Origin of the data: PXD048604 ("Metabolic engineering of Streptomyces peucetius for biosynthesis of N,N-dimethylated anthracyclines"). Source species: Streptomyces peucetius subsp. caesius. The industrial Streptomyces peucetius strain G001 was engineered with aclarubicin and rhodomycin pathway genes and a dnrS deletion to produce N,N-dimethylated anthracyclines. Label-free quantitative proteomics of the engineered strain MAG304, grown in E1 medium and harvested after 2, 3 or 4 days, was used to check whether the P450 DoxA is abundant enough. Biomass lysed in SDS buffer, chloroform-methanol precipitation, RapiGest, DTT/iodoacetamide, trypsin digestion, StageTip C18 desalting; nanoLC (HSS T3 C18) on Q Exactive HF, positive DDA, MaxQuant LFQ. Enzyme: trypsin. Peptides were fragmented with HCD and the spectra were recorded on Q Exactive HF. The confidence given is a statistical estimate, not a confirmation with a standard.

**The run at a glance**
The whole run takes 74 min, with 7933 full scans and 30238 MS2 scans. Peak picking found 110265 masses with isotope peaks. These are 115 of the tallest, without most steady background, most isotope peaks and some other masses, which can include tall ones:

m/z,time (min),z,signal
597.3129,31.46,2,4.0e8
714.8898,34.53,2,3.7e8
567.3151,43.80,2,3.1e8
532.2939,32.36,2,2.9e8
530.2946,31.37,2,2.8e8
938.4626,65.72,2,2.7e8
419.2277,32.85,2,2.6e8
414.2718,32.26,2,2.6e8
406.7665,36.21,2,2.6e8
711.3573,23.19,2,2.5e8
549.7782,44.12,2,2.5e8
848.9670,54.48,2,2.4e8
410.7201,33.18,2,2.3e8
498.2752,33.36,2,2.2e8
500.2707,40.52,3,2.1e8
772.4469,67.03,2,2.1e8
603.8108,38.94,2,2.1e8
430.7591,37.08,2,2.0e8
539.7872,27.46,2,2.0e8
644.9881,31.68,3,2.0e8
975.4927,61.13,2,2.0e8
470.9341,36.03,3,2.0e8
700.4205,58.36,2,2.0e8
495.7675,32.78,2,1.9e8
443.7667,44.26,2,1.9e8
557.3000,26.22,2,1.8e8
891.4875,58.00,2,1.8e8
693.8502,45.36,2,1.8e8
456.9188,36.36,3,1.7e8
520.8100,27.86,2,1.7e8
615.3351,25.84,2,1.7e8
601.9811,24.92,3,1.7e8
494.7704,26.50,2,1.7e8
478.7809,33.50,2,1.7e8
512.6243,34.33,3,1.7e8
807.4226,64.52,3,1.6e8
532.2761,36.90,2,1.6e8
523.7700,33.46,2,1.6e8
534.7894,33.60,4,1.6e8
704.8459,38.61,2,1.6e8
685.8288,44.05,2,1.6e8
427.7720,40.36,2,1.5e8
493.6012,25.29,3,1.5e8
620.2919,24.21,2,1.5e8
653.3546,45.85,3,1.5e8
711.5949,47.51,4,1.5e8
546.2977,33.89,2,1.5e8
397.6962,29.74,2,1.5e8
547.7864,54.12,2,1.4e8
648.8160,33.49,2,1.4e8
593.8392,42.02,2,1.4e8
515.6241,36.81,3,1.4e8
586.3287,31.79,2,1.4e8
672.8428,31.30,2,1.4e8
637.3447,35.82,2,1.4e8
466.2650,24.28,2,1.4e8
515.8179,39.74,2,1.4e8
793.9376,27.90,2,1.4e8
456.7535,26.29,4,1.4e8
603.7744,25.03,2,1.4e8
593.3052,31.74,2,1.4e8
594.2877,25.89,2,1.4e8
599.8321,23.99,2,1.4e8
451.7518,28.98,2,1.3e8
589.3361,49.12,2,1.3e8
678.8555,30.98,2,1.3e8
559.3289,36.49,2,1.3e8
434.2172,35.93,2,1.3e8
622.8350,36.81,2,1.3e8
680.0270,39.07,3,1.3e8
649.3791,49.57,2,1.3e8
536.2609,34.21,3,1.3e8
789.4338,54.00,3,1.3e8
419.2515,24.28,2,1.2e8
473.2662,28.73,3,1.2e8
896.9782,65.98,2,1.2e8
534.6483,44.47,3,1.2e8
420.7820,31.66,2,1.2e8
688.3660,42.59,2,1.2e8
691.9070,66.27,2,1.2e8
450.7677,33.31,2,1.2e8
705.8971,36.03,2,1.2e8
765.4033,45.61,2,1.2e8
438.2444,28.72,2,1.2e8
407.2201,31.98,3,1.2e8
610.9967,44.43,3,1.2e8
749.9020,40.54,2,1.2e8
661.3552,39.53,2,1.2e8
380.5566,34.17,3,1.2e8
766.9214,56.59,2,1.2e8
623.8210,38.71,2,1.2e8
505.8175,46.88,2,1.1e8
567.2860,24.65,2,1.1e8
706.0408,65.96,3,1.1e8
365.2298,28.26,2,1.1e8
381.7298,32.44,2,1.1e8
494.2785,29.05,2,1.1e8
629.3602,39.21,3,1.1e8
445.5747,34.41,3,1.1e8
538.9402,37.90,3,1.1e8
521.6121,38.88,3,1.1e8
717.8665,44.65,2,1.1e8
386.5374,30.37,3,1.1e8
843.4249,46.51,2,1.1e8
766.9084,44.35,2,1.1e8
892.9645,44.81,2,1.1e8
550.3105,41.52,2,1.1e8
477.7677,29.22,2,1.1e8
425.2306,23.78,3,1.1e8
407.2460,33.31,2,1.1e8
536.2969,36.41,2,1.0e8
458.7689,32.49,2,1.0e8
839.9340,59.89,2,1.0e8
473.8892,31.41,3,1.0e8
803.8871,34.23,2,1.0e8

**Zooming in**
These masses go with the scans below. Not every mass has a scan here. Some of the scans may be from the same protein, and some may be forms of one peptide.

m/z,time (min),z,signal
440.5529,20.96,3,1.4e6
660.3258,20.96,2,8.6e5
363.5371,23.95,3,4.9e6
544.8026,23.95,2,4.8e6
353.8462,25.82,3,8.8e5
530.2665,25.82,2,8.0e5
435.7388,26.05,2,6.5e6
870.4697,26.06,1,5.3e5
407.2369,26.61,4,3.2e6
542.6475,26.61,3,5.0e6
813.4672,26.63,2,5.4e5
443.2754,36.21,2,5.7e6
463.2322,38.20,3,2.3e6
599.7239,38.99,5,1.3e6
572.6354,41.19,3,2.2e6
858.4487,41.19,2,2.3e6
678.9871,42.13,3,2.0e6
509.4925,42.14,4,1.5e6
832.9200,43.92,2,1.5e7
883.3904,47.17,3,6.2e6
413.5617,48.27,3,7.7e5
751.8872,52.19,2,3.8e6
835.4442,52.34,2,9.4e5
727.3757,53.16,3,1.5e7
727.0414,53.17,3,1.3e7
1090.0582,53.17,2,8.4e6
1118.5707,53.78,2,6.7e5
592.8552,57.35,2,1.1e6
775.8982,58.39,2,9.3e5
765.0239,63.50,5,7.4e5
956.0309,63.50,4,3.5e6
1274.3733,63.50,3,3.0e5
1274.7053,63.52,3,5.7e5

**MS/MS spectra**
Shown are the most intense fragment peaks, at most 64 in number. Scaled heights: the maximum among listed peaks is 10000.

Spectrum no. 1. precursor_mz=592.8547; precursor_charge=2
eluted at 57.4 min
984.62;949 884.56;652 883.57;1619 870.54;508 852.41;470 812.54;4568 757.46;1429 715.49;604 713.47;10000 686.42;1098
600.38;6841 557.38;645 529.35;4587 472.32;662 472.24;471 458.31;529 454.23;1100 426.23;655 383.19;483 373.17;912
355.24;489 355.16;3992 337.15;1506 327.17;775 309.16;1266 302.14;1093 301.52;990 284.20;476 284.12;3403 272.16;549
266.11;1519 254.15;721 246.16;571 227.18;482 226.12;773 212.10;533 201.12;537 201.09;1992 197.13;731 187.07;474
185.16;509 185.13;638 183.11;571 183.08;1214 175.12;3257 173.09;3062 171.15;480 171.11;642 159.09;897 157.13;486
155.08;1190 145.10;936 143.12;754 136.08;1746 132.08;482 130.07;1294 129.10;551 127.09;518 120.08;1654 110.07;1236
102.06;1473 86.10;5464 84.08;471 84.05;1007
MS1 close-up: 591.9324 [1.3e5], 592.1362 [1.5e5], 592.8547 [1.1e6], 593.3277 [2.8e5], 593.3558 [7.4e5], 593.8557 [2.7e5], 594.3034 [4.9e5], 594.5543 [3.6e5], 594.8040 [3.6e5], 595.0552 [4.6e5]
What it could be:
1. EATAVLAGLLAR, probability 0.99
Fragment annotation:
84.05 → immonium E-H2O
86.10 → immonium L/I
102.06 → a1
143.12 → AV-CO internal
157.13 → LA-CO internal
171.11 → AV internal
173.09 → a2
175.12 → y1
183.08 → b2-H2O
185.13 → LA internal
201.09 → b2
227.18 → LL internal
246.16 → y2
254.15 → TAV-H2O internal
272.16 → TAV internal
284.12 → b3-H2O
284.20 → AVL internal
302.14 → b3
355.16 → b4-H2O
355.24 → AVLA internal
373.17 → b4
454.23 → b5-H2O
472.24 → b5
472.32 → y4
529.35 → y5
600.38 → y6
713.47 → y7
812.54 → y8
883.57 → y9
984.62 → y10
Probable co-eluting peptide: EGELAEVLGLR, charge 2, m/z 593.33; its peaks: b2 187.07, y5 557.38, y6 686.42, y7 757.46, y8 870.54

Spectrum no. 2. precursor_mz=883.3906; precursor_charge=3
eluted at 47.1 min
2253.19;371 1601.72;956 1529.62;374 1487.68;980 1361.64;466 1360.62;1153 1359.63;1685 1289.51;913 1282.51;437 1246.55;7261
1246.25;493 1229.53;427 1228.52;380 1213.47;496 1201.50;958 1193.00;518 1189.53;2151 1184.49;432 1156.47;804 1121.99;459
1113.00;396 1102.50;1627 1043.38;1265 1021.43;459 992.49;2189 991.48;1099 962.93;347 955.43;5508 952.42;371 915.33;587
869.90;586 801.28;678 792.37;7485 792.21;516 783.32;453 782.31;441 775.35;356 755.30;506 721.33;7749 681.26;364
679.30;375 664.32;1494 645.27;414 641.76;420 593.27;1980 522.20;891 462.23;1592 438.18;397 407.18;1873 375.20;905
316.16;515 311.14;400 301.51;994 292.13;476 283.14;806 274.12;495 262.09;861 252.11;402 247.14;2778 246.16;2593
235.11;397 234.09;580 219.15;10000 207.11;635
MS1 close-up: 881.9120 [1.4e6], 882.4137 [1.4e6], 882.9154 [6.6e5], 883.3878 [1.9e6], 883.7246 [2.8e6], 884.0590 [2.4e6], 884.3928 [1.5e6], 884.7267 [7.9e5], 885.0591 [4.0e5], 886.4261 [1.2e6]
What it could be:
1. FVC[+57.0215]TTDADHNQIGSFYAGAMSEAR, probability 0.99
Fragment annotation:
207.11 → SF-CO internal
219.15 → a2
234.09 → C[+57.0215]T-CO internal
235.11 → SF internal
246.16 → y2
247.14 → b2
252.11 → HN internal
262.09 → C[+57.0215]T internal
274.12 → GSF-H2O internal
283.14 → FY-CO internal
292.13 → GSF internal
311.14 → FY internal
375.20 → y3
407.18 → b3
438.18 → ADHN internal
462.23 → y4
593.27 → y5
645.27 → b11 2+
721.33 → y7
775.35 → y8-NH3
792.37 → y8
869.90 → y16 2+
955.43 → y9
962.93 → y18 2+
1102.50 → y10
1189.53 → y11
1193.00 → b22-H2O 2+
1201.50 → y22 2+
1229.53 → y12-NH3
1246.55 → y12
1289.51 → b11
1359.63 → y13
1487.68 → y14
1529.62 → b14-NH3
1601.72 → y15

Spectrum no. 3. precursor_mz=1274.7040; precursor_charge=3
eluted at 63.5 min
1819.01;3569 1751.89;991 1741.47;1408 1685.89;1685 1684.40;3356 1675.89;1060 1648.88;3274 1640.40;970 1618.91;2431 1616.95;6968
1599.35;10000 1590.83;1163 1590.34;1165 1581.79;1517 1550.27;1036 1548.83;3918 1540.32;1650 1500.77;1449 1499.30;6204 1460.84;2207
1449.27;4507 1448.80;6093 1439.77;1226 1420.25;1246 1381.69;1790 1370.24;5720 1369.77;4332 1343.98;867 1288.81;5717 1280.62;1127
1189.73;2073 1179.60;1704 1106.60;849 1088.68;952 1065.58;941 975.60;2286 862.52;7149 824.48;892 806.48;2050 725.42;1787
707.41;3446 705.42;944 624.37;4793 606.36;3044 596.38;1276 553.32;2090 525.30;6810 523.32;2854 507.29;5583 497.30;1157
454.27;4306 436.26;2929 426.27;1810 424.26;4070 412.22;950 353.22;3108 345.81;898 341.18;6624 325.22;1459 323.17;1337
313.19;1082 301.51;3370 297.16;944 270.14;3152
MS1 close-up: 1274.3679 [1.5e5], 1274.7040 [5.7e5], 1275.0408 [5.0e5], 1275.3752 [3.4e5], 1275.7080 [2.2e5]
What it could be:
1. TPAALAVTVTGTPAAARPVAADSDGVGDVTLLPIVHQLR with an M+1 precursor, probability 0.99
Fragment annotation:
270.14 → b3
313.19 → a4
323.17 → b4-H2O
341.18 → b4
353.22 → PAAL internal
424.26 → PAALA internal
426.27 → a5
436.26 → b5-H2O
454.27 → b5
497.30 → a6
507.29 → b6-H2O
523.32 → PAALAV internal
525.30 → b6
553.32 → y4
596.38 → a7
606.36 → b7-H2O
624.37 → b7
707.41 → b8-H2O
725.42 → b8
806.48 → b9-H2O
824.48 → b9
862.52 → y7
975.60 → y8
1065.58 → b12-H2O
1088.68 → y9
1189.73 → y10
1288.81 → y11
1369.77 → y27 2+
1420.25 → y28 2+
1439.77 → y29-H2O 2+
1448.80 → y29 2+
1460.84 → y13
1499.30 → y30 2+
1540.32 → y31-NH3 2+
1548.83 → y31 2+
1590.34 → y32-H2O 2+
1590.83 → y32-NH3 2+
1599.35 → y32 2+
1616.95 → y15
1640.40 → y33-NH3 2+
1648.88 → y33 2+
1675.89 → y34-NH3 2+
1684.40 → y34 2+
1819.01 → y17

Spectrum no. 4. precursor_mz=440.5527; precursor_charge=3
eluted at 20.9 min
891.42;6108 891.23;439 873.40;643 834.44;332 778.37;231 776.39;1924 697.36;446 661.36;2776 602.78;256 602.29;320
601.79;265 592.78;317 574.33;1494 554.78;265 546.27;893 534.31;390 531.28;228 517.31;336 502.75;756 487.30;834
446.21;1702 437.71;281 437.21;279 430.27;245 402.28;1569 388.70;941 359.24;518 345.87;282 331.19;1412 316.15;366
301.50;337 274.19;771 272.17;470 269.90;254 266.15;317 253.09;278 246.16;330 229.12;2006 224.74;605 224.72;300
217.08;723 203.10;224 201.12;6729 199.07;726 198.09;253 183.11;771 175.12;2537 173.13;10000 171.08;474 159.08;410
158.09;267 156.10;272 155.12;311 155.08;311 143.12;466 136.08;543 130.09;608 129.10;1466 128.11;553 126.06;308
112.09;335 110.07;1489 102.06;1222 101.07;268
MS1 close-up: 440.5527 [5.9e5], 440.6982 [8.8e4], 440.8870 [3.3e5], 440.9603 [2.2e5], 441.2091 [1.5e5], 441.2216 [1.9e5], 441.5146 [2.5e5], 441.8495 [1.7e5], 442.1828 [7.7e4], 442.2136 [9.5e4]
What it could be:
1. VESIDDSGDKVR, probability 0.99
Fragment annotation:
102.06 → immonium E
112.09 → immonium R-NH3
158.09 → y1-NH3
175.12 → y1
199.07 → ES-H2O internal
201.12 → a2
217.08 → ES internal
229.12 → b2
274.19 → y2
316.15 → b3
331.19 → y6 2+
388.70 → y7 2+
402.28 → y3
437.21 → y8-H2O 2+
446.21 → y8 2+
502.75 → y9 2+
517.31 → y4
546.27 → y10 2+
574.33 → y5
601.79 → y11-H2O 2+
602.29 → y11-H2O 2+ isotope
661.36 → y6
776.39 → y7
873.40 → y8-H2O
891.42 → y8

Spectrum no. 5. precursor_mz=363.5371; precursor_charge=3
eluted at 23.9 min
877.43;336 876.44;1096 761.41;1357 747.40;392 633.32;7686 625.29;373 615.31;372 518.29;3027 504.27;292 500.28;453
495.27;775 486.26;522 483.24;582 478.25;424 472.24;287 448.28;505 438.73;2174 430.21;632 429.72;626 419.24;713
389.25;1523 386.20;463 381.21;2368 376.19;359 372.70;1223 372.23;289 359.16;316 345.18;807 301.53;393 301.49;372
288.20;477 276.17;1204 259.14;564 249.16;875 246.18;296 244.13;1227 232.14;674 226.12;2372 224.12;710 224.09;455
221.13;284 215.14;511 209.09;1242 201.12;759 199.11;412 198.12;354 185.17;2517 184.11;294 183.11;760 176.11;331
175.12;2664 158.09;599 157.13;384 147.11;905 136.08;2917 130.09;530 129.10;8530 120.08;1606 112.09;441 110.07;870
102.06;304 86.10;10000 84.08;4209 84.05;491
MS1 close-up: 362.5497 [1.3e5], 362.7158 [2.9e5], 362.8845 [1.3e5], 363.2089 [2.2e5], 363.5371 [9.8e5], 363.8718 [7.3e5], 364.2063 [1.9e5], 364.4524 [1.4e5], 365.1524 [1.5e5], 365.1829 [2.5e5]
What it could be:
1. VLDKDELTR, probability 0.99
Fragment annotation:
84.05 → immonium E-H2O
84.08 → immonium K-NH3
86.10 → immonium L/I
102.06 → immonium E
112.09 → immonium R-NH3
158.09 → y1-NH3
175.12 → y1
185.17 → a2
215.14 → LT internal
244.13 → DK internal
259.14 → y2-NH3
276.17 → y2
359.16 → DKD internal
372.23 → y3-NH3
372.70 → y6-NH3 2+
381.21 → y6 2+
389.25 → y3
429.72 → y7-H2O 2+
430.21 → y7-NH3 2+
438.73 → y7 2+
472.24 → LDKD internal
486.26 → y8-H2O 2+
495.27 → y8 2+
500.28 → y4-H2O
518.29 → y4
615.31 → y5-H2O
633.32 → y5
761.41 → y6
876.44 → y7

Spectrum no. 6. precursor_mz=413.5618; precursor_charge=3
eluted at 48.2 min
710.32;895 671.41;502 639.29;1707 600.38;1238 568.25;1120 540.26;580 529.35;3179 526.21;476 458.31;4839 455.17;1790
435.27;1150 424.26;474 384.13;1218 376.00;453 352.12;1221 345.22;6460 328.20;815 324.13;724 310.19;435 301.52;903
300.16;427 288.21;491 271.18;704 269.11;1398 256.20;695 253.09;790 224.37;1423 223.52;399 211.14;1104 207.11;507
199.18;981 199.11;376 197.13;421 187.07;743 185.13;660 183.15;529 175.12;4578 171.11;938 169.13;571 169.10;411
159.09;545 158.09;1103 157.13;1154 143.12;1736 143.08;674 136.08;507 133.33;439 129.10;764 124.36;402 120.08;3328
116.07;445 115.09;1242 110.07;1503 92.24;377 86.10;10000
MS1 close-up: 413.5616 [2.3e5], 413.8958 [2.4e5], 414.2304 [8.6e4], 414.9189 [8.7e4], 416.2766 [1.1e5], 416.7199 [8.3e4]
What it could be:
1. MHDAIAAALGLR, probability 0.99
Fragment annotation:
86.10 → immonium L/I
110.07 → immonium H
115.09 → AA-CO internal
143.08 → AA internal
143.12 → LG-CO internal
157.13 → AI-CO internal
158.09 → y1-NH3
171.11 → LG internal
175.12 → y1
185.13 → AI internal
187.07 → DA internal
253.09 → HD internal
269.11 → b2
271.18 → y2-NH3
288.21 → y2
300.16 → DAI internal
324.13 → HDA internal
328.20 → y3-NH3
345.22 → y3
384.13 → b3
455.17 → b4
458.31 → y4
529.35 → y5
540.26 → a5
568.25 → b5
600.38 → y6
639.29 → b6
671.41 → y7
710.32 → b7

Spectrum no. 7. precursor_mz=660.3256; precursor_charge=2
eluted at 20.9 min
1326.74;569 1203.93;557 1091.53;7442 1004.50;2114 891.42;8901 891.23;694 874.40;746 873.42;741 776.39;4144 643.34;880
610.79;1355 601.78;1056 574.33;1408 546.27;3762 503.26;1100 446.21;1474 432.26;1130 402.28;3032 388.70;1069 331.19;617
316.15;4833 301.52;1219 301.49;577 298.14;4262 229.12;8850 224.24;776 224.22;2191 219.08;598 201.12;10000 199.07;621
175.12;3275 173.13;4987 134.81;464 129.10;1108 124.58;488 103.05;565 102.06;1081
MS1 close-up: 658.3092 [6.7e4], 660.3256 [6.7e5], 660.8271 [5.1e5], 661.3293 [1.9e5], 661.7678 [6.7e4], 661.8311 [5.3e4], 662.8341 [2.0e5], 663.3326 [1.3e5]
The same neutral mass as scan 4, in a different charge state and at about the same time. Recurring here: scan 4's y3, y5, y6 2+, y7, y7 2+, y8, y8 2+ and y10 2+.
What it could be:
1. VESIDDSGDKVR, probability 0.99
Fragment annotation:
102.06 → immonium E
175.12 → y1
201.12 → a2
229.12 → b2
298.14 → b3-H2O
316.15 → b3
331.19 → y6 2+
388.70 → y7 2+
402.28 → y3
446.21 → y8 2+
546.27 → y10 2+
574.33 → y5
601.78 → y11-H2O 2+
610.79 → y11 2+
776.39 → y7
891.42 → y8
1004.50 → y9
1091.53 → y10

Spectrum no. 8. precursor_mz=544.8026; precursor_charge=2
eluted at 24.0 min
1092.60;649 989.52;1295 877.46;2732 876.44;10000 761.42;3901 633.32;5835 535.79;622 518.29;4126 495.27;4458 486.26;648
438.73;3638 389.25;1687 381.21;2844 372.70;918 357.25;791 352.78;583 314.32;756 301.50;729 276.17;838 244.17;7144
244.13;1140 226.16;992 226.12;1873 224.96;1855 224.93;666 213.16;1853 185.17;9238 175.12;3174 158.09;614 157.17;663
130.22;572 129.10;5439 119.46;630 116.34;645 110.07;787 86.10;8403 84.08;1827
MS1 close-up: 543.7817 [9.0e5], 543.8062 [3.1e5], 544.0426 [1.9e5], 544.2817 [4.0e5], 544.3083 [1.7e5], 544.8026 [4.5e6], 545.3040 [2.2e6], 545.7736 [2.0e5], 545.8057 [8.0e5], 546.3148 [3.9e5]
Same neutral mass as scan 5, in a different charge state and at about the same time. The peaks in common include that scan's y3, y4, y5, y6, y6 2+, y7, y7 2+ and y8 2+.
What it could be:
1. VLDKDELTR, probability 0.99
Fragment annotation:
84.08 → immonium K-NH3
86.10 → immonium L/I
158.09 → y1-NH3
175.12 → y1
185.17 → a2
213.16 → b2
244.13 → DK internal
276.17 → y2
372.70 → y6-NH3 2+
381.21 → y6 2+
389.25 → y3
438.73 → y7 2+
486.26 → y8-H2O 2+
495.27 → y8 2+
518.29 → y4
633.32 → y5
761.42 → y6
876.44 → y7
989.52 → y8

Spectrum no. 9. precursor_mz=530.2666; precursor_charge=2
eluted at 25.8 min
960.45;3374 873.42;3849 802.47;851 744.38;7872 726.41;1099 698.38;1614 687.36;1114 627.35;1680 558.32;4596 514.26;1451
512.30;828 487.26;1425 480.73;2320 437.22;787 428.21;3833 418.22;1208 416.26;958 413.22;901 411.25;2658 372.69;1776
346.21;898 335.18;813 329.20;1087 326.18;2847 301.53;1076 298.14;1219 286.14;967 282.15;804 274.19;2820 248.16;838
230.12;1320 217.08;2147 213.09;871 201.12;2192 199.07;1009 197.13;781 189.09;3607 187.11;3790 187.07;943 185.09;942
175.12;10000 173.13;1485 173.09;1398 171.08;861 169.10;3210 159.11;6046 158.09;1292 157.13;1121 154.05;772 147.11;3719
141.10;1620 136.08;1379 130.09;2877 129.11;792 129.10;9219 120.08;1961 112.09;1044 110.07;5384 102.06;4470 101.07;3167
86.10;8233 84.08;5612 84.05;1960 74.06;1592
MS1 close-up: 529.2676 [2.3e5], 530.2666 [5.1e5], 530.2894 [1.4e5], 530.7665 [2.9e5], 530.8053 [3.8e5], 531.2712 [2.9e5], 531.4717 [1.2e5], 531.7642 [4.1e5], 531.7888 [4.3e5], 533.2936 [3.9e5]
What it could be:
1. VSEGEFHVR, probability 0.99
Fragment annotation:
84.05 → immonium E-H2O
102.06 → immonium E
110.07 → immonium H
112.09 → immonium R-NH3
120.08 → immonium F
129.11 → immonium R
158.09 → y1-NH3
159.11 → a2
169.10 → b2-H2O
175.12 → y1
187.07 → EG internal
187.11 → b2
189.09 → SE-CO internal
199.07 → SE-H2O internal
217.08 → SE internal
274.19 → y2
298.14 → b3-H2O
372.69 → y6 2+
411.25 → y3
428.21 → y7-H2O 2+
437.22 → y7 2+
480.73 → y8 2+
558.32 → y4
687.36 → y5
744.38 → y6
873.42 → y7
960.45 → y8

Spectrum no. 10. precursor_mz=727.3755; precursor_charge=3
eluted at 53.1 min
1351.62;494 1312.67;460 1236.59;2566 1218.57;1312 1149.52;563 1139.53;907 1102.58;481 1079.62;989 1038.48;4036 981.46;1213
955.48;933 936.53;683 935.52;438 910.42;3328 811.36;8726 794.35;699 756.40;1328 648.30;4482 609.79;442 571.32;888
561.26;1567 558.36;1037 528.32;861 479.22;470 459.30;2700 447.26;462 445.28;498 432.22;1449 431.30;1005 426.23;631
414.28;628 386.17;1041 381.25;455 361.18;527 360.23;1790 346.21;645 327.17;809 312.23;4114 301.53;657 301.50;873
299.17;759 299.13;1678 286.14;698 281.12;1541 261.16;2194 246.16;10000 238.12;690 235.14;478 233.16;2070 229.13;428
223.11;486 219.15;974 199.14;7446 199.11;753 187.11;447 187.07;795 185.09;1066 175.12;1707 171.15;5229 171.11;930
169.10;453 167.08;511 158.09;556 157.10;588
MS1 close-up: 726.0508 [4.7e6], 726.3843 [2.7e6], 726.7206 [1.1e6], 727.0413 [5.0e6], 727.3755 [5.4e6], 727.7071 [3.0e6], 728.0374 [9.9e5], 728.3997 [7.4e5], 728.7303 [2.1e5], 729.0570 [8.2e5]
What it could be:
1. VVLFVSPSNPTGAVYSEADAR with an M+1 precursor, probability 0.99
Fragment annotation:
157.10 → SP-CO internal
158.09 → y1-NH3
167.08 → SP-H2O internal
169.10 → VS-H2O internal
171.11 → AV internal
171.15 → a2
175.12 → y1
185.09 → SP internal
187.07 → AD internal
187.11 → VS internal
199.11 → PT internal
199.14 → b2
229.13 → y2-NH3
233.16 → LF-CO internal
246.16 → y2
261.16 → LF internal
281.12 → PSN-H2O internal
299.13 → PSN internal
312.23 → b3
327.17 → PTGA internal
360.23 → VLF internal
361.18 → y3
386.17 → SPSN internal
426.23 → PTGAV internal
431.30 → a4
432.22 → y4
447.26 → LFVS internal
459.30 → b4
558.36 → b5
561.26 → y5
609.79 → y12-H2O 2+
648.30 → y6
811.36 → y7
910.42 → y8
981.46 → y9
1038.48 → y10
1139.53 → y11
1218.57 → y12-H2O
1236.59 → y12

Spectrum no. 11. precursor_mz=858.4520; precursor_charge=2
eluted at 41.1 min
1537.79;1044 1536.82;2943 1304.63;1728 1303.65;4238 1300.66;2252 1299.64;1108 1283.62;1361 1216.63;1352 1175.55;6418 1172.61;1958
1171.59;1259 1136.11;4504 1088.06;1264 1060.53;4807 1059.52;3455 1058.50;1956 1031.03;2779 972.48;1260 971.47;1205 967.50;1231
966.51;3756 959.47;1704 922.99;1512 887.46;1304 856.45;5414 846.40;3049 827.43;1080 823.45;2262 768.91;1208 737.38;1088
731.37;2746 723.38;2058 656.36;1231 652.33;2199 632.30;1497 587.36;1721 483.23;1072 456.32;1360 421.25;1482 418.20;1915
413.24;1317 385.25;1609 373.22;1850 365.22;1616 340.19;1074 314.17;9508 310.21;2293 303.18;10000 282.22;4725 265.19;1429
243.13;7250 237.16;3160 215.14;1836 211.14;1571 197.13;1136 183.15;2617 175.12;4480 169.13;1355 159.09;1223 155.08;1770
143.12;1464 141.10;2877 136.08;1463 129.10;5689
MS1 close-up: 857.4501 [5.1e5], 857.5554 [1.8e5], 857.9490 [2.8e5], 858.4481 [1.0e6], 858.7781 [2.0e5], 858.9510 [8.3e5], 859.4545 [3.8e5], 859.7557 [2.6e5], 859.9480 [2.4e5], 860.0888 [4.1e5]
What it could be:
1. LEAVKDTLDVVDDQR, probability 0.90
Source protein: dTDP-4-dehydrorhamnose reductase (rfbD, A0ABY6I531)
Fragment annotation:
175.12 → y1
215.14 → a2
243.13 → b2
303.18 → y2
314.17 → b3
385.25 → a4
413.24 → b4
418.20 → y3
632.30 → y5
652.33 → y11 2+
656.36 → b6
731.37 → y6
737.38 → y13 2+
846.40 → y7
959.47 → y8
1060.53 → y9
1175.55 → y10
1303.65 → y11

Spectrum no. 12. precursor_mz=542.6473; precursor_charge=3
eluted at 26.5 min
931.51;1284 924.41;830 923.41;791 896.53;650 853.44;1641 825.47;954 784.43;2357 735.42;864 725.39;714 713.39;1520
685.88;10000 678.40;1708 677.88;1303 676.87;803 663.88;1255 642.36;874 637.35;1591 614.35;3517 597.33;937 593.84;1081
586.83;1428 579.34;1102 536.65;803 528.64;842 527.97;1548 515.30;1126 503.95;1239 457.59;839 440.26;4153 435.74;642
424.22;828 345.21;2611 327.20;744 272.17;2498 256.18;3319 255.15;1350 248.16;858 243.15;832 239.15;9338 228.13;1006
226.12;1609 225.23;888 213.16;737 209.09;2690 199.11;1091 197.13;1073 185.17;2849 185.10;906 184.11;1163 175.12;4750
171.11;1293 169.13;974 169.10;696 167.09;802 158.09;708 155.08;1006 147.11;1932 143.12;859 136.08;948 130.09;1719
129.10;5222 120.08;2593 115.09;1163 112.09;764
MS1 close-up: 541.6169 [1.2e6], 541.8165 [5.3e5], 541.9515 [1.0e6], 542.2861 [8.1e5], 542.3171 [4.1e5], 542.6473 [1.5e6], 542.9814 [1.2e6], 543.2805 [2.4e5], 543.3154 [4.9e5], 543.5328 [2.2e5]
What it could be:
1. VRPTTSAAFVRPAPR, probability 0.99
Source protein: dTDP-4-dehydrorhamnose reductase (rfbD, A0ABY6I531)
Fragment annotation:
112.09 → immonium R-NH3
120.08 → immonium F
158.09 → y1-NH3
169.10 → PA internal
171.11 → PT-CO internal
175.12 → y1
199.11 → PT internal
239.15 → b2-NH3
255.15 → y2-NH3
256.18 → b2
272.17 → y2
440.26 → y4
457.59 → y13 3+
536.65 → precursor-H2O 3+
579.34 → y5-NH3
586.83 → y11 2+
593.84 → b11 2+
637.35 → y12 2+
642.36 → b6
676.87 → y13-H2O 2+
677.88 → b13 2+
678.40 → y6-NH3
685.88 → y13 2+
713.39 → b7
784.43 → b8
825.47 → y7-NH3
931.51 → b9

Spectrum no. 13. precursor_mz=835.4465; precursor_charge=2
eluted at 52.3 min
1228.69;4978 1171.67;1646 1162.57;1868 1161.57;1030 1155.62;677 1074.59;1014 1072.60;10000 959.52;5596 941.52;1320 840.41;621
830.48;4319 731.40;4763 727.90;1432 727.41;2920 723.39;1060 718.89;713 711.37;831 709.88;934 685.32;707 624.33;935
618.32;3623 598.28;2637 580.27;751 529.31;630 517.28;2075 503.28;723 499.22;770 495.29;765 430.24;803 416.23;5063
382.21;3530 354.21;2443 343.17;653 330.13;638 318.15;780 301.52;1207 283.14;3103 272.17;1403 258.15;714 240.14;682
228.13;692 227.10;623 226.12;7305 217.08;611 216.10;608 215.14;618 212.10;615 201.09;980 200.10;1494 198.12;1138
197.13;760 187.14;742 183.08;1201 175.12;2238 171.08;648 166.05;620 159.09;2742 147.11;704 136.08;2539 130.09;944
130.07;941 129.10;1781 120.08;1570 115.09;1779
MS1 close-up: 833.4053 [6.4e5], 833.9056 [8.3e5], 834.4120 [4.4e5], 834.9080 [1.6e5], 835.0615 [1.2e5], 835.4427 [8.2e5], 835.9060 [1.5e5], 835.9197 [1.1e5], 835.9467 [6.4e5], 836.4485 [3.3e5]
What it could be:
1. AEELADADLVIVPGTR with an M+1 precursor, probability 0.40
Fragment annotation:
175.12 → y1
183.08 → b2-H2O
201.09 → b2
330.13 → b3
430.24 → y4
529.31 → y5
1155.62 → y11

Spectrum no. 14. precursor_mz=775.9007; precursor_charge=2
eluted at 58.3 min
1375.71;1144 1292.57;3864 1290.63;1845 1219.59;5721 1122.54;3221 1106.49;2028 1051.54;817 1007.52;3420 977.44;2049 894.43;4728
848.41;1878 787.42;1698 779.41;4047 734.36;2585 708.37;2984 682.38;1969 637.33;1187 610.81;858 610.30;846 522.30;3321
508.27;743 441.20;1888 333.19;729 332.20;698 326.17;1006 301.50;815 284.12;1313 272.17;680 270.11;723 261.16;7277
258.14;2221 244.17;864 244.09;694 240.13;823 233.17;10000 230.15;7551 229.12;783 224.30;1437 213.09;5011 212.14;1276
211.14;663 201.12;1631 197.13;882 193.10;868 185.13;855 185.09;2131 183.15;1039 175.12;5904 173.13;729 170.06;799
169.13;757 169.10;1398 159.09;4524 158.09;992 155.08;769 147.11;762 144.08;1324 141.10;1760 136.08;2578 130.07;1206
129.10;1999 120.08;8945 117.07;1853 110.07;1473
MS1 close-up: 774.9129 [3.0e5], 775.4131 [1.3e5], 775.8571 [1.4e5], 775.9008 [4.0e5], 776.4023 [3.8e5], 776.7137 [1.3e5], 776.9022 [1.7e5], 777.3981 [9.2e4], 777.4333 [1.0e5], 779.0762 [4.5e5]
What it could be:
1. FLAPDLDAADTFVR, probability 0.99
Fragment annotation:
120.08 → immonium F
141.10 → AP-CO internal
158.09 → y1-NH3
169.10 → AP internal
175.12 → y1
185.09 → PD-CO internal
185.13 → LA internal
201.12 → DL-CO internal
213.09 → PD internal
229.12 → DL internal
233.17 → a2
261.16 → b2
284.12 → APD internal
326.17 → PDL internal
332.20 → b3
441.20 → PDLD internal
522.30 → y4
610.30 → y11 2+
610.81 → y11 2+ isotope
637.33 → y5
708.37 → y6
779.41 → y7
894.43 → y8
1007.52 → y9
1122.54 → y10
1219.59 → y11
1290.63 → y12

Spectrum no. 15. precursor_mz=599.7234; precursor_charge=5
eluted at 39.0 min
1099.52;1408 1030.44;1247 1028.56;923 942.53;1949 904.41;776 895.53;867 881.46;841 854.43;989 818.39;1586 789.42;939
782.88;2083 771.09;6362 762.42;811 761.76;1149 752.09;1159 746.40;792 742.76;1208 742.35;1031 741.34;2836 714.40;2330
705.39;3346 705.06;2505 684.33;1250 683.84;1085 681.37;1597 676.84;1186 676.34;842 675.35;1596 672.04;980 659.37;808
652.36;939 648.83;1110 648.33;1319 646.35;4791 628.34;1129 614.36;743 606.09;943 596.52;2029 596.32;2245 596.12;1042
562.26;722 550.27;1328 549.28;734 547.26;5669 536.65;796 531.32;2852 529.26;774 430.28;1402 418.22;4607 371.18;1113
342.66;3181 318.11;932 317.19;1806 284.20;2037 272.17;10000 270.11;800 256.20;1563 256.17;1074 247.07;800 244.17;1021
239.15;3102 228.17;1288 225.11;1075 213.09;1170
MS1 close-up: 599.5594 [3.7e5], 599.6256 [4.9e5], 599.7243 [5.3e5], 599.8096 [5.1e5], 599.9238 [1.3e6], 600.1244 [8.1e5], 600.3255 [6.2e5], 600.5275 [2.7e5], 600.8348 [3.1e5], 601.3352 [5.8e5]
What it could be:
1. VRPTTSAAFVRPAPRPSYSVLGHEGWR, probability 0.90
Source protein: dTDP-4-dehydrorhamnose reductase (rfbD, A0ABY6I531)
Fragment annotation:
239.15 → b2-NH3
256.17 → b2
342.66 → y5 2+
371.18 → y6 2+
418.22 → y3
529.26 → y4-H2O
536.65 → b15 3+
547.26 → y4
596.12 → precursor-H2O 5+
596.32 → precursor-NH3 5+
596.52 → precursor-NH3 5+ isotope
652.36 → b18 3+
681.37 → b19 3+
684.33 → y5
714.40 → b20 3+
741.34 → y6
752.09 → b21 3+
771.09 → b22 3+
854.43 → y7
881.46 → y24 3+

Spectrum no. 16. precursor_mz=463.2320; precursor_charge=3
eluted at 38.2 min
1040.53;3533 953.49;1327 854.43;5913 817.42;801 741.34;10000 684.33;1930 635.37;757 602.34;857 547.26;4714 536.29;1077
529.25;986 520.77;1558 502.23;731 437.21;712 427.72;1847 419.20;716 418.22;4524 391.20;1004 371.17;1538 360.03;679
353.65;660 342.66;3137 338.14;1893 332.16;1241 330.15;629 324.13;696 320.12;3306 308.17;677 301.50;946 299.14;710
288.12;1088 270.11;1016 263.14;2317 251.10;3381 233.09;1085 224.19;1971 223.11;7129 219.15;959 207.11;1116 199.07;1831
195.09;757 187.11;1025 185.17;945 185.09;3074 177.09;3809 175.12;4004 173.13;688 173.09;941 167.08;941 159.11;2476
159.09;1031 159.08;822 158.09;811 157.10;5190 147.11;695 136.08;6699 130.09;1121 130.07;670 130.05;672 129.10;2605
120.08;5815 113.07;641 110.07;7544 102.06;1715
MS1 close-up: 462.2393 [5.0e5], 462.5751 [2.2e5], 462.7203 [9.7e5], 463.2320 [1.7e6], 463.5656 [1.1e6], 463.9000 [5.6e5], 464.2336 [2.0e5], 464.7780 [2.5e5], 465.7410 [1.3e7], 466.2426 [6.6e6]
Compared with scan 15, this peptide measures about 1606.91 Da lighter. Recurring here: scan 15's y3, y4, y5, y5 2+, y6, y6 2+ and y7.
What it could be:
1. PSYSVLGHEGWR, probability 0.99
Source protein: dTDP-4-dehydrorhamnose reductase (rfbD, A0ABY6I531)
Fragment annotation:
102.06 → immonium E
110.07 → immonium H
136.08 → immonium Y
157.10 → a2
158.09 → y1-NH3
159.09 → immonium W
159.11 → SV-CO internal
167.08 → b2-H2O
175.12 → y1
185.09 → b2
187.11 → SV internal
195.09 → GH internal
223.11 → SY-CO internal
233.09 → SY-H2O internal
251.10 → SY internal
308.17 → LGH internal
320.12 → SYS-H2O internal
324.13 → GHE internal
330.15 → b3-H2O
338.14 → SYS internal
342.66 → y5 2+
371.17 → y6 2+
418.22 → y3
427.72 → y7 2+
437.21 → LGHE internal
520.77 → y9 2+
529.25 → y4-H2O
547.26 → y4
684.33 → y5
741.34 → y6
854.43 → y7
953.49 → y8
1040.53 → y9

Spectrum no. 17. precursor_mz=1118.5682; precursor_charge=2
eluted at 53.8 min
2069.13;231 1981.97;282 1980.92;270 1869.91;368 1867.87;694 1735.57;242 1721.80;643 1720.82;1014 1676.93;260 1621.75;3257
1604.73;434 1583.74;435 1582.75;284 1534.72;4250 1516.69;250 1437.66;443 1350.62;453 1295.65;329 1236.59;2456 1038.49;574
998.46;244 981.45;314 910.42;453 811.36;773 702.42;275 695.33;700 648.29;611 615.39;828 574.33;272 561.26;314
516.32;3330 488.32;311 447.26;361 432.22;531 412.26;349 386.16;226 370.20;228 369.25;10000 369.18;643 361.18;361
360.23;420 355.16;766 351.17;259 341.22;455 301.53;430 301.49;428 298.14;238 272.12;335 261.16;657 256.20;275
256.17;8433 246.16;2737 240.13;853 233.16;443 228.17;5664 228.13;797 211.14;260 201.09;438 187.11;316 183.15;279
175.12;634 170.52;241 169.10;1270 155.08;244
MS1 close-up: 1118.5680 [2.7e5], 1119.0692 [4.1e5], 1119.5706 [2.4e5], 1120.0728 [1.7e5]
What it could be:
1. [+57.0215]-VVLFVSPSNPTGAVYSEADAR, probability 0.75
Fragment annotation:
169.10 → VS-H2O internal
175.12 → y1
187.11 → VS internal
201.09 → EA internal
228.13 → GAV internal
228.17 → a2
233.16 → LF-CO internal
246.16 → y2
256.17 → b2
261.16 → LF internal
272.12 → SPS internal
360.23 → VLF internal
361.18 → y3
369.25 → b3
386.16 → SPSN internal
432.22 → y4
447.26 → LFVS internal
516.32 → b4
561.26 → y5
615.39 → b5
648.29 → y6
702.42 → b6
811.36 → y7
910.42 → y8
981.45 → y9
1038.49 → y10
1236.59 → y12
1350.62 → y13
1437.66 → y14
1516.69 → y15-H2O
1534.72 → y15
1604.73 → y16-NH3
1621.75 → y16
1720.82 → y17
1867.87 → y18

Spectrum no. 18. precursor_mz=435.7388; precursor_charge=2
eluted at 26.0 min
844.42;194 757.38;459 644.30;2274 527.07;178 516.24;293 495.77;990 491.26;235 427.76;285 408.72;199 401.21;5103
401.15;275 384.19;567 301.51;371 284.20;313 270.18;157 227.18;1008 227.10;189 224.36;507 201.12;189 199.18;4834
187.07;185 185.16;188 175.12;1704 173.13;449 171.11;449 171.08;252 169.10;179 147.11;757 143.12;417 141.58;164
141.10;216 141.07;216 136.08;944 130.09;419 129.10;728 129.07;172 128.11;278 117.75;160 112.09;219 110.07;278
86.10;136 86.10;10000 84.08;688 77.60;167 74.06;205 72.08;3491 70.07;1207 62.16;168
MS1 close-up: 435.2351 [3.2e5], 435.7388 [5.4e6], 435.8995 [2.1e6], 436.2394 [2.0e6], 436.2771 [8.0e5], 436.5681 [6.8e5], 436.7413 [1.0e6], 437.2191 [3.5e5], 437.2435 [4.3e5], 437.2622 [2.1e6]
What it could be:
1. LLGADPER, probability 0.99
Source protein: dTDP-4-dehydrorhamnose reductase (rfbD, A0ABY6I531)
Fragment annotation:
70.07 → immonium P
86.10 → immonium L/I
112.09 → immonium R-NH3
129.07 → GA internal
143.12 → LG-CO internal
171.11 → LG internal
175.12 → y1
187.07 → AD internal
199.18 → a2
227.10 → PE internal
227.18 → b2
284.20 → b3
384.19 → y3-NH3
401.21 → y3
516.24 → y4
644.30 → y6
757.38 → y7

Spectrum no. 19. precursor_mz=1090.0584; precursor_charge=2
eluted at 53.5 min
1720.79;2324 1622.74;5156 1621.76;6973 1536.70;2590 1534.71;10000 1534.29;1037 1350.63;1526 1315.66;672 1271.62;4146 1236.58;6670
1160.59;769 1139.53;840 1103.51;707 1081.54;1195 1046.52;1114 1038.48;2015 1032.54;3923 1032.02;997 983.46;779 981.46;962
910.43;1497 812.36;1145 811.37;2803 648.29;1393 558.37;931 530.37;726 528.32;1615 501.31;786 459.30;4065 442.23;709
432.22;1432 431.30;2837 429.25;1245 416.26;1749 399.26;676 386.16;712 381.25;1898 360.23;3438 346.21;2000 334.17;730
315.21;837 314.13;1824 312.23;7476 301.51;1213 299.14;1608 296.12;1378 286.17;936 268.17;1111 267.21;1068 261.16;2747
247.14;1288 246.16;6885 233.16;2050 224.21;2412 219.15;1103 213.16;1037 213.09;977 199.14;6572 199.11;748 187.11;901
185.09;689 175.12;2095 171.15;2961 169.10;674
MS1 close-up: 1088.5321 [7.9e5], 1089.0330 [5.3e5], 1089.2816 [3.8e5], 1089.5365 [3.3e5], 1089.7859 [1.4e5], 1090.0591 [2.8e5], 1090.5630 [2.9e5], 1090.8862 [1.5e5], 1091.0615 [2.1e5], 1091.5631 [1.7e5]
What it could be:
1. VVLFVSPSNPTGAVYSEADAR, probability 0.99
Fragment annotation:
169.10 → VS-H2O internal
171.15 → a2
175.12 → y1
185.09 → SP internal
187.11 → VS internal
199.14 → b2
213.16 → VL internal
219.15 → FV-CO internal
233.16 → LF-CO internal
246.16 → y2
247.14 → FV internal
261.16 → LF internal
299.14 → PSN internal
312.23 → b3
334.17 → FVS internal
360.23 → VLF internal
386.16 → SPSN internal
431.30 → a4
432.22 → y4
459.30 → b4
530.37 → a5
558.37 → b5
648.29 → y6
910.43 → y8
981.46 → y9
1032.02 → y20-NH3 2+
1038.48 → y10
1081.54 → precursor-NH3 2+
1139.53 → y11
1236.58 → y12
1350.63 → y13
1534.71 → y15
1621.76 → y16

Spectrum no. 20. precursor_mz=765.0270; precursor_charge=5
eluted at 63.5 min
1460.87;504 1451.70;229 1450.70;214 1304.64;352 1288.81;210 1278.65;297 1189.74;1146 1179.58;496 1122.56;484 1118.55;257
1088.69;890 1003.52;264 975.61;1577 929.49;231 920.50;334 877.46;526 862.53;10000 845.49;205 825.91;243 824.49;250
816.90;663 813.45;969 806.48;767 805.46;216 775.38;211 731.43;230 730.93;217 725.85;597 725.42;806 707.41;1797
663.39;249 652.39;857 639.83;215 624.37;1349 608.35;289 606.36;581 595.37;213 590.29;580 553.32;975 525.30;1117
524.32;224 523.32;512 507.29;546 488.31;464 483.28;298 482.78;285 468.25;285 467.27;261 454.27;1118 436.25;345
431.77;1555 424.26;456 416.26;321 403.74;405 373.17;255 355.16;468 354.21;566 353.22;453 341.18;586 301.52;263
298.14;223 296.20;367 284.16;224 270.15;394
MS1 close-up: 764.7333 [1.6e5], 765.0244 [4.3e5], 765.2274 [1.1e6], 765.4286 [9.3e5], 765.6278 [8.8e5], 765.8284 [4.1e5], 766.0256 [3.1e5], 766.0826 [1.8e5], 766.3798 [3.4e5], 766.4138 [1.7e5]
What it could be:
1. TPAALAVTVTGTPAAARPVAADSDGVGDVTLLPIVHQLR, probability 0.90
Fragment annotation:
270.15 → b3
341.18 → b4
353.22 → PAAL internal
373.17 → GDVT internal
416.26 → y3
424.26 → PAALA internal
431.77 → y7 2+
436.25 → b5-H2O
454.27 → b5
467.27 → PAAAR internal
488.31 → y8 2+
507.29 → b6-H2O
523.32 → PAALAV internal
525.30 → b6
553.32 → y4
595.37 → y10 2+
606.36 → b7-H2O
624.37 → b7
652.39 → y5
707.41 → b8-H2O
725.42 → b8
730.93 → y13 2+
731.43 → y13 2+ isotope
806.48 → b9-H2O
824.49 → b9
845.49 → y7-NH3
862.53 → y7
975.61 → y8
1088.69 → y9
1189.74 → y10
1288.81 → y11
1460.87 → y13

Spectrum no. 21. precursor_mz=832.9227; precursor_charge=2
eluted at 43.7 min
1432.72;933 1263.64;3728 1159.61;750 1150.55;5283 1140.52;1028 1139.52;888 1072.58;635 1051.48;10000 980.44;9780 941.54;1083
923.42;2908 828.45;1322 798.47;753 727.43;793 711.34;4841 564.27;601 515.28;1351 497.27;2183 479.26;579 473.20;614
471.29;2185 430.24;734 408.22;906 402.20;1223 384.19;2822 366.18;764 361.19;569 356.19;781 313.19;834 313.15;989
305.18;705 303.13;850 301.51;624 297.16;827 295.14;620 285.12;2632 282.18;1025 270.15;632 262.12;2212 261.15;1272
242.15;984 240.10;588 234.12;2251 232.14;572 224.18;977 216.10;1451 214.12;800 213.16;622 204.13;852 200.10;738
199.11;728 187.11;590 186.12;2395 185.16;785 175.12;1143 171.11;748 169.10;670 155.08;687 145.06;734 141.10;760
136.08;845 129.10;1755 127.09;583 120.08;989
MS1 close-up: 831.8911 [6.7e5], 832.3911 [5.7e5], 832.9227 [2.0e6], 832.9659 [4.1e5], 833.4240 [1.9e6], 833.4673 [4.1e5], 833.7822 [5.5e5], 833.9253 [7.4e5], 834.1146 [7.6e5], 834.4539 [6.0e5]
What it could be:
1. SGASVLVAGPDFGTGSSR, probability 0.90
Fragment annotation:
120.08 → immonium F
127.09 → GP-CO internal
145.06 → b2
155.08 → GP internal
169.10 → SV-H2O internal
171.11 → VA internal
175.12 → y1
185.16 → VL-CO internal
187.11 → SV internal
213.16 → VL internal
216.10 → b3
285.12 → b4-H2O
303.13 → b4
384.19 → b5-H2O
402.20 → b5
497.27 → b6-H2O
515.28 → b6
564.27 → y6
711.34 → y7
923.42 → y9
980.44 → y10
1051.48 → y11
1150.55 → y12
1263.64 → y13
1432.72 → y15-NH3
Probable co-eluting peptide: STGPYSMITQQPLGGK, charge 2, m/z 832.92; its peaks: y2 204.13, y3 261.15, y5 471.29, y9 941.54, y10 1072.58, y11 1159.61

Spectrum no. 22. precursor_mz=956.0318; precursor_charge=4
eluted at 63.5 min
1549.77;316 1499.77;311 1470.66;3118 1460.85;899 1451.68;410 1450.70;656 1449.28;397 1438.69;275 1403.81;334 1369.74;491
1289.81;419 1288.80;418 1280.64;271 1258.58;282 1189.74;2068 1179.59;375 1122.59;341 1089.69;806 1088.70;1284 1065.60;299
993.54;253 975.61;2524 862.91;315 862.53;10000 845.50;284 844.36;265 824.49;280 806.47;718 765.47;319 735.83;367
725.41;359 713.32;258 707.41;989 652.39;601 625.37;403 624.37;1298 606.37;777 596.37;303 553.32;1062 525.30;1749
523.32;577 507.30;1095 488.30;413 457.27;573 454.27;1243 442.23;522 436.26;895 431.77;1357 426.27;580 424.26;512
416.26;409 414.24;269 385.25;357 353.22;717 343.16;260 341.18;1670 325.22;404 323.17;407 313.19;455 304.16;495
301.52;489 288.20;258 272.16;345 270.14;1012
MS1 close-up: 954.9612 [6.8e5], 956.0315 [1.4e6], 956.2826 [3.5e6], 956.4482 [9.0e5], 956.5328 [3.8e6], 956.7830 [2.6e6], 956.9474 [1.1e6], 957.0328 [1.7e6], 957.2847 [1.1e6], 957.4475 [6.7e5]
Same neutral mass as scan 20, in a different charge state and at about the same time. The peaks in common include scan 20's y7, y7 2+, y8, y8 2+, y9, y10, y11 and y13.
What it could be:
1. TPAALAVTVTGTPAAARPVAADSDGVGDVTLLPIVHQLR, probability 0.99
Fragment annotation:
270.14 → b3
272.16 → AVT internal
288.20 → y2
313.19 → a4
323.17 → b4-H2O
341.18 → b4
353.22 → PAAL internal
385.25 → LAVT internal
416.26 → y3
424.26 → PAALA internal
426.27 → a5
431.77 → y7 2+
436.26 → b5-H2O
454.27 → b5
488.30 → y8 2+
507.30 → b6-H2O
523.32 → PAALAV internal
525.30 → b6
553.32 → y4
596.37 → a7
606.37 → b7-H2O
624.37 → b7
652.39 → y5
707.41 → b8-H2O
725.41 → b8
765.47 → y6
806.47 → b9-H2O
824.49 → b9
845.50 → y7-NH3
862.53 → y7
975.61 → y8
993.54 → b22-NH3 2+
1065.60 → b12-H2O
1088.70 → y9
1122.59 → b25-H2O 2+
1189.74 → y10
1288.80 → y11
1289.81 → y11 isotope
1369.74 → y27 2+
1460.85 → y13
Probable co-eluting peptide: TSPGVPDSVDIMFFDER, charge 2, m/z 956.45; its peaks: y2 304.16, b4 343.16, b5 442.23, y5 713.32, y10 1258.58, y12 1470.66

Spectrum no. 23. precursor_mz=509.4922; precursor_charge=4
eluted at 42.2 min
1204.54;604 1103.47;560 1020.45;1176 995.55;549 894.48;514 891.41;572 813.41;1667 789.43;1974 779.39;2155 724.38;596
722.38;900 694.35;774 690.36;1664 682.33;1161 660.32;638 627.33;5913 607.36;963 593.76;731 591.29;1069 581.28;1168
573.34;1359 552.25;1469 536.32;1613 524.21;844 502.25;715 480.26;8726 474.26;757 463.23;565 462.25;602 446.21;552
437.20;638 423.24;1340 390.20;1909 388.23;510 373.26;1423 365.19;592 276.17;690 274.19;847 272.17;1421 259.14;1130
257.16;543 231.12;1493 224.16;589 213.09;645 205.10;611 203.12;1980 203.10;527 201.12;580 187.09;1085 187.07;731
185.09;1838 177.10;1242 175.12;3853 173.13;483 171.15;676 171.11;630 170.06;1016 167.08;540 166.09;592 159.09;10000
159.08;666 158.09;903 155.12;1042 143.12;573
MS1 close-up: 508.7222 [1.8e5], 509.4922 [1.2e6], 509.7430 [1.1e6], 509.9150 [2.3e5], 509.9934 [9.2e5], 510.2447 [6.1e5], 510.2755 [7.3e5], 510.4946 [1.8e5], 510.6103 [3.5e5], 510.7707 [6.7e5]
What it could be:
1. AGVHHGTSSGETTWFGFTR, probability 0.99
Source protein: dTDP-4-dehydrorhamnose reductase (rfbD, A0ABY6I531)
Fragment annotation:
158.09 → y1-NH3
159.08 → GT internal
159.09 → immonium W
175.12 → y1
177.10 → FG-CO internal
185.09 → TT-H2O internal
187.07 → GE internal
203.10 → TT internal
205.10 → FG internal
259.14 → y2-NH3
276.17 → y2
365.19 → b4
423.24 → y3
437.20 → b10-H2O 2+
446.21 → b10 2+
462.25 → y4-H2O
463.23 → y4-NH3
480.26 → y4
502.25 → b5
552.25 → b12-H2O 2+
627.33 → y5
660.32 → b7
813.41 → y6
891.41 → b10
1020.45 → b11
1204.54 → b13-H2O

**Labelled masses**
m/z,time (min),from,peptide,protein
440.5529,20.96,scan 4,VESIDDSGDKVR,-
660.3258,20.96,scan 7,VESIDDSGDKVR,-
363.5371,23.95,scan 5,VLDKDELTR,-
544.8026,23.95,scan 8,VLDKDELTR,-
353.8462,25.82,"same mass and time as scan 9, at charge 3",VSEGEFHVR,-
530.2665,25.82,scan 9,VSEGEFHVR,-
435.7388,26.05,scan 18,LLGADPER,rfbD
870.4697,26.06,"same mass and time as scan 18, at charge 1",LLGADPER,rfbD
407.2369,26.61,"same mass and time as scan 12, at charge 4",VRPTTSAAFVRPAPR,rfbD
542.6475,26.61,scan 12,VRPTTSAAFVRPAPR,rfbD
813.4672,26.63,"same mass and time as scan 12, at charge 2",VRPTTSAAFVRPAPR,rfbD
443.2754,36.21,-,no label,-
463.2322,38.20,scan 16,PSYSVLGHEGWR,rfbD
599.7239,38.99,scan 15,VRPTTSAAFVRPAPRPSYSVLGHEGWR,rfbD
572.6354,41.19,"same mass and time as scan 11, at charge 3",LEAVKDTLDVVDDQR,rfbD
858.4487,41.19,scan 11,LEAVKDTLDVVDDQR,rfbD
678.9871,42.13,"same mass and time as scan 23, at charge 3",AGVHHGTSSGETTWFGFTR,rfbD
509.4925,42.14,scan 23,AGVHHGTSSGETTWFGFTR,rfbD
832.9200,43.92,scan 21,SGASVLVAGPDFGTGSSR,-
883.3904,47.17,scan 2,FVC[+57.0215]TTDADHNQIGSFYAGAMSEAR,-
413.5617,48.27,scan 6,MHDAIAAALGLR,-
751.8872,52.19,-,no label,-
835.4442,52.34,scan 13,AEELADADLVIVPGTR with an M+1 precursor (only a guess),-
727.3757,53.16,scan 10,VVLFVSPSNPTGAVYSEADAR with an M+1 precursor,-
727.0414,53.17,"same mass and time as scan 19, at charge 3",VVLFVSPSNPTGAVYSEADAR,-
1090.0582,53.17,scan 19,VVLFVSPSNPTGAVYSEADAR,-
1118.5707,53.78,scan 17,[+57.0215]-VVLFVSPSNPTGAVYSEADAR (uncertain),-
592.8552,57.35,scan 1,EATAVLAGLLAR,-
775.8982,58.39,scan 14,FLAPDLDAADTFVR,-
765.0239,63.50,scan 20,TPAALAVTVTGTPAAARPVAADSDGVGDVTLLPIVHQLR,-
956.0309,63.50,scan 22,TPAALAVTVTGTPAAARPVAADSDGVGDVTLLPIVHQLR,-
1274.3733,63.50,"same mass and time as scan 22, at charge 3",TPAALAVTVTGTPAAARPVAADSDGVGDVTLLPIVHQLR,-
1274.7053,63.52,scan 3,TPAALAVTVTGTPAAARPVAADSDGVGDVTLLPIVHQLR with an M+1 precursor,-

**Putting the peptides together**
- Scans 11, 12, 15, 16, 18 and 23: 6 peptides of dTDP-4-dehydrorhamnose reductase (rfbD, A0ABY6I531). These scans cover residues 168-182, 209-227 and 232-266 of its 301 residues.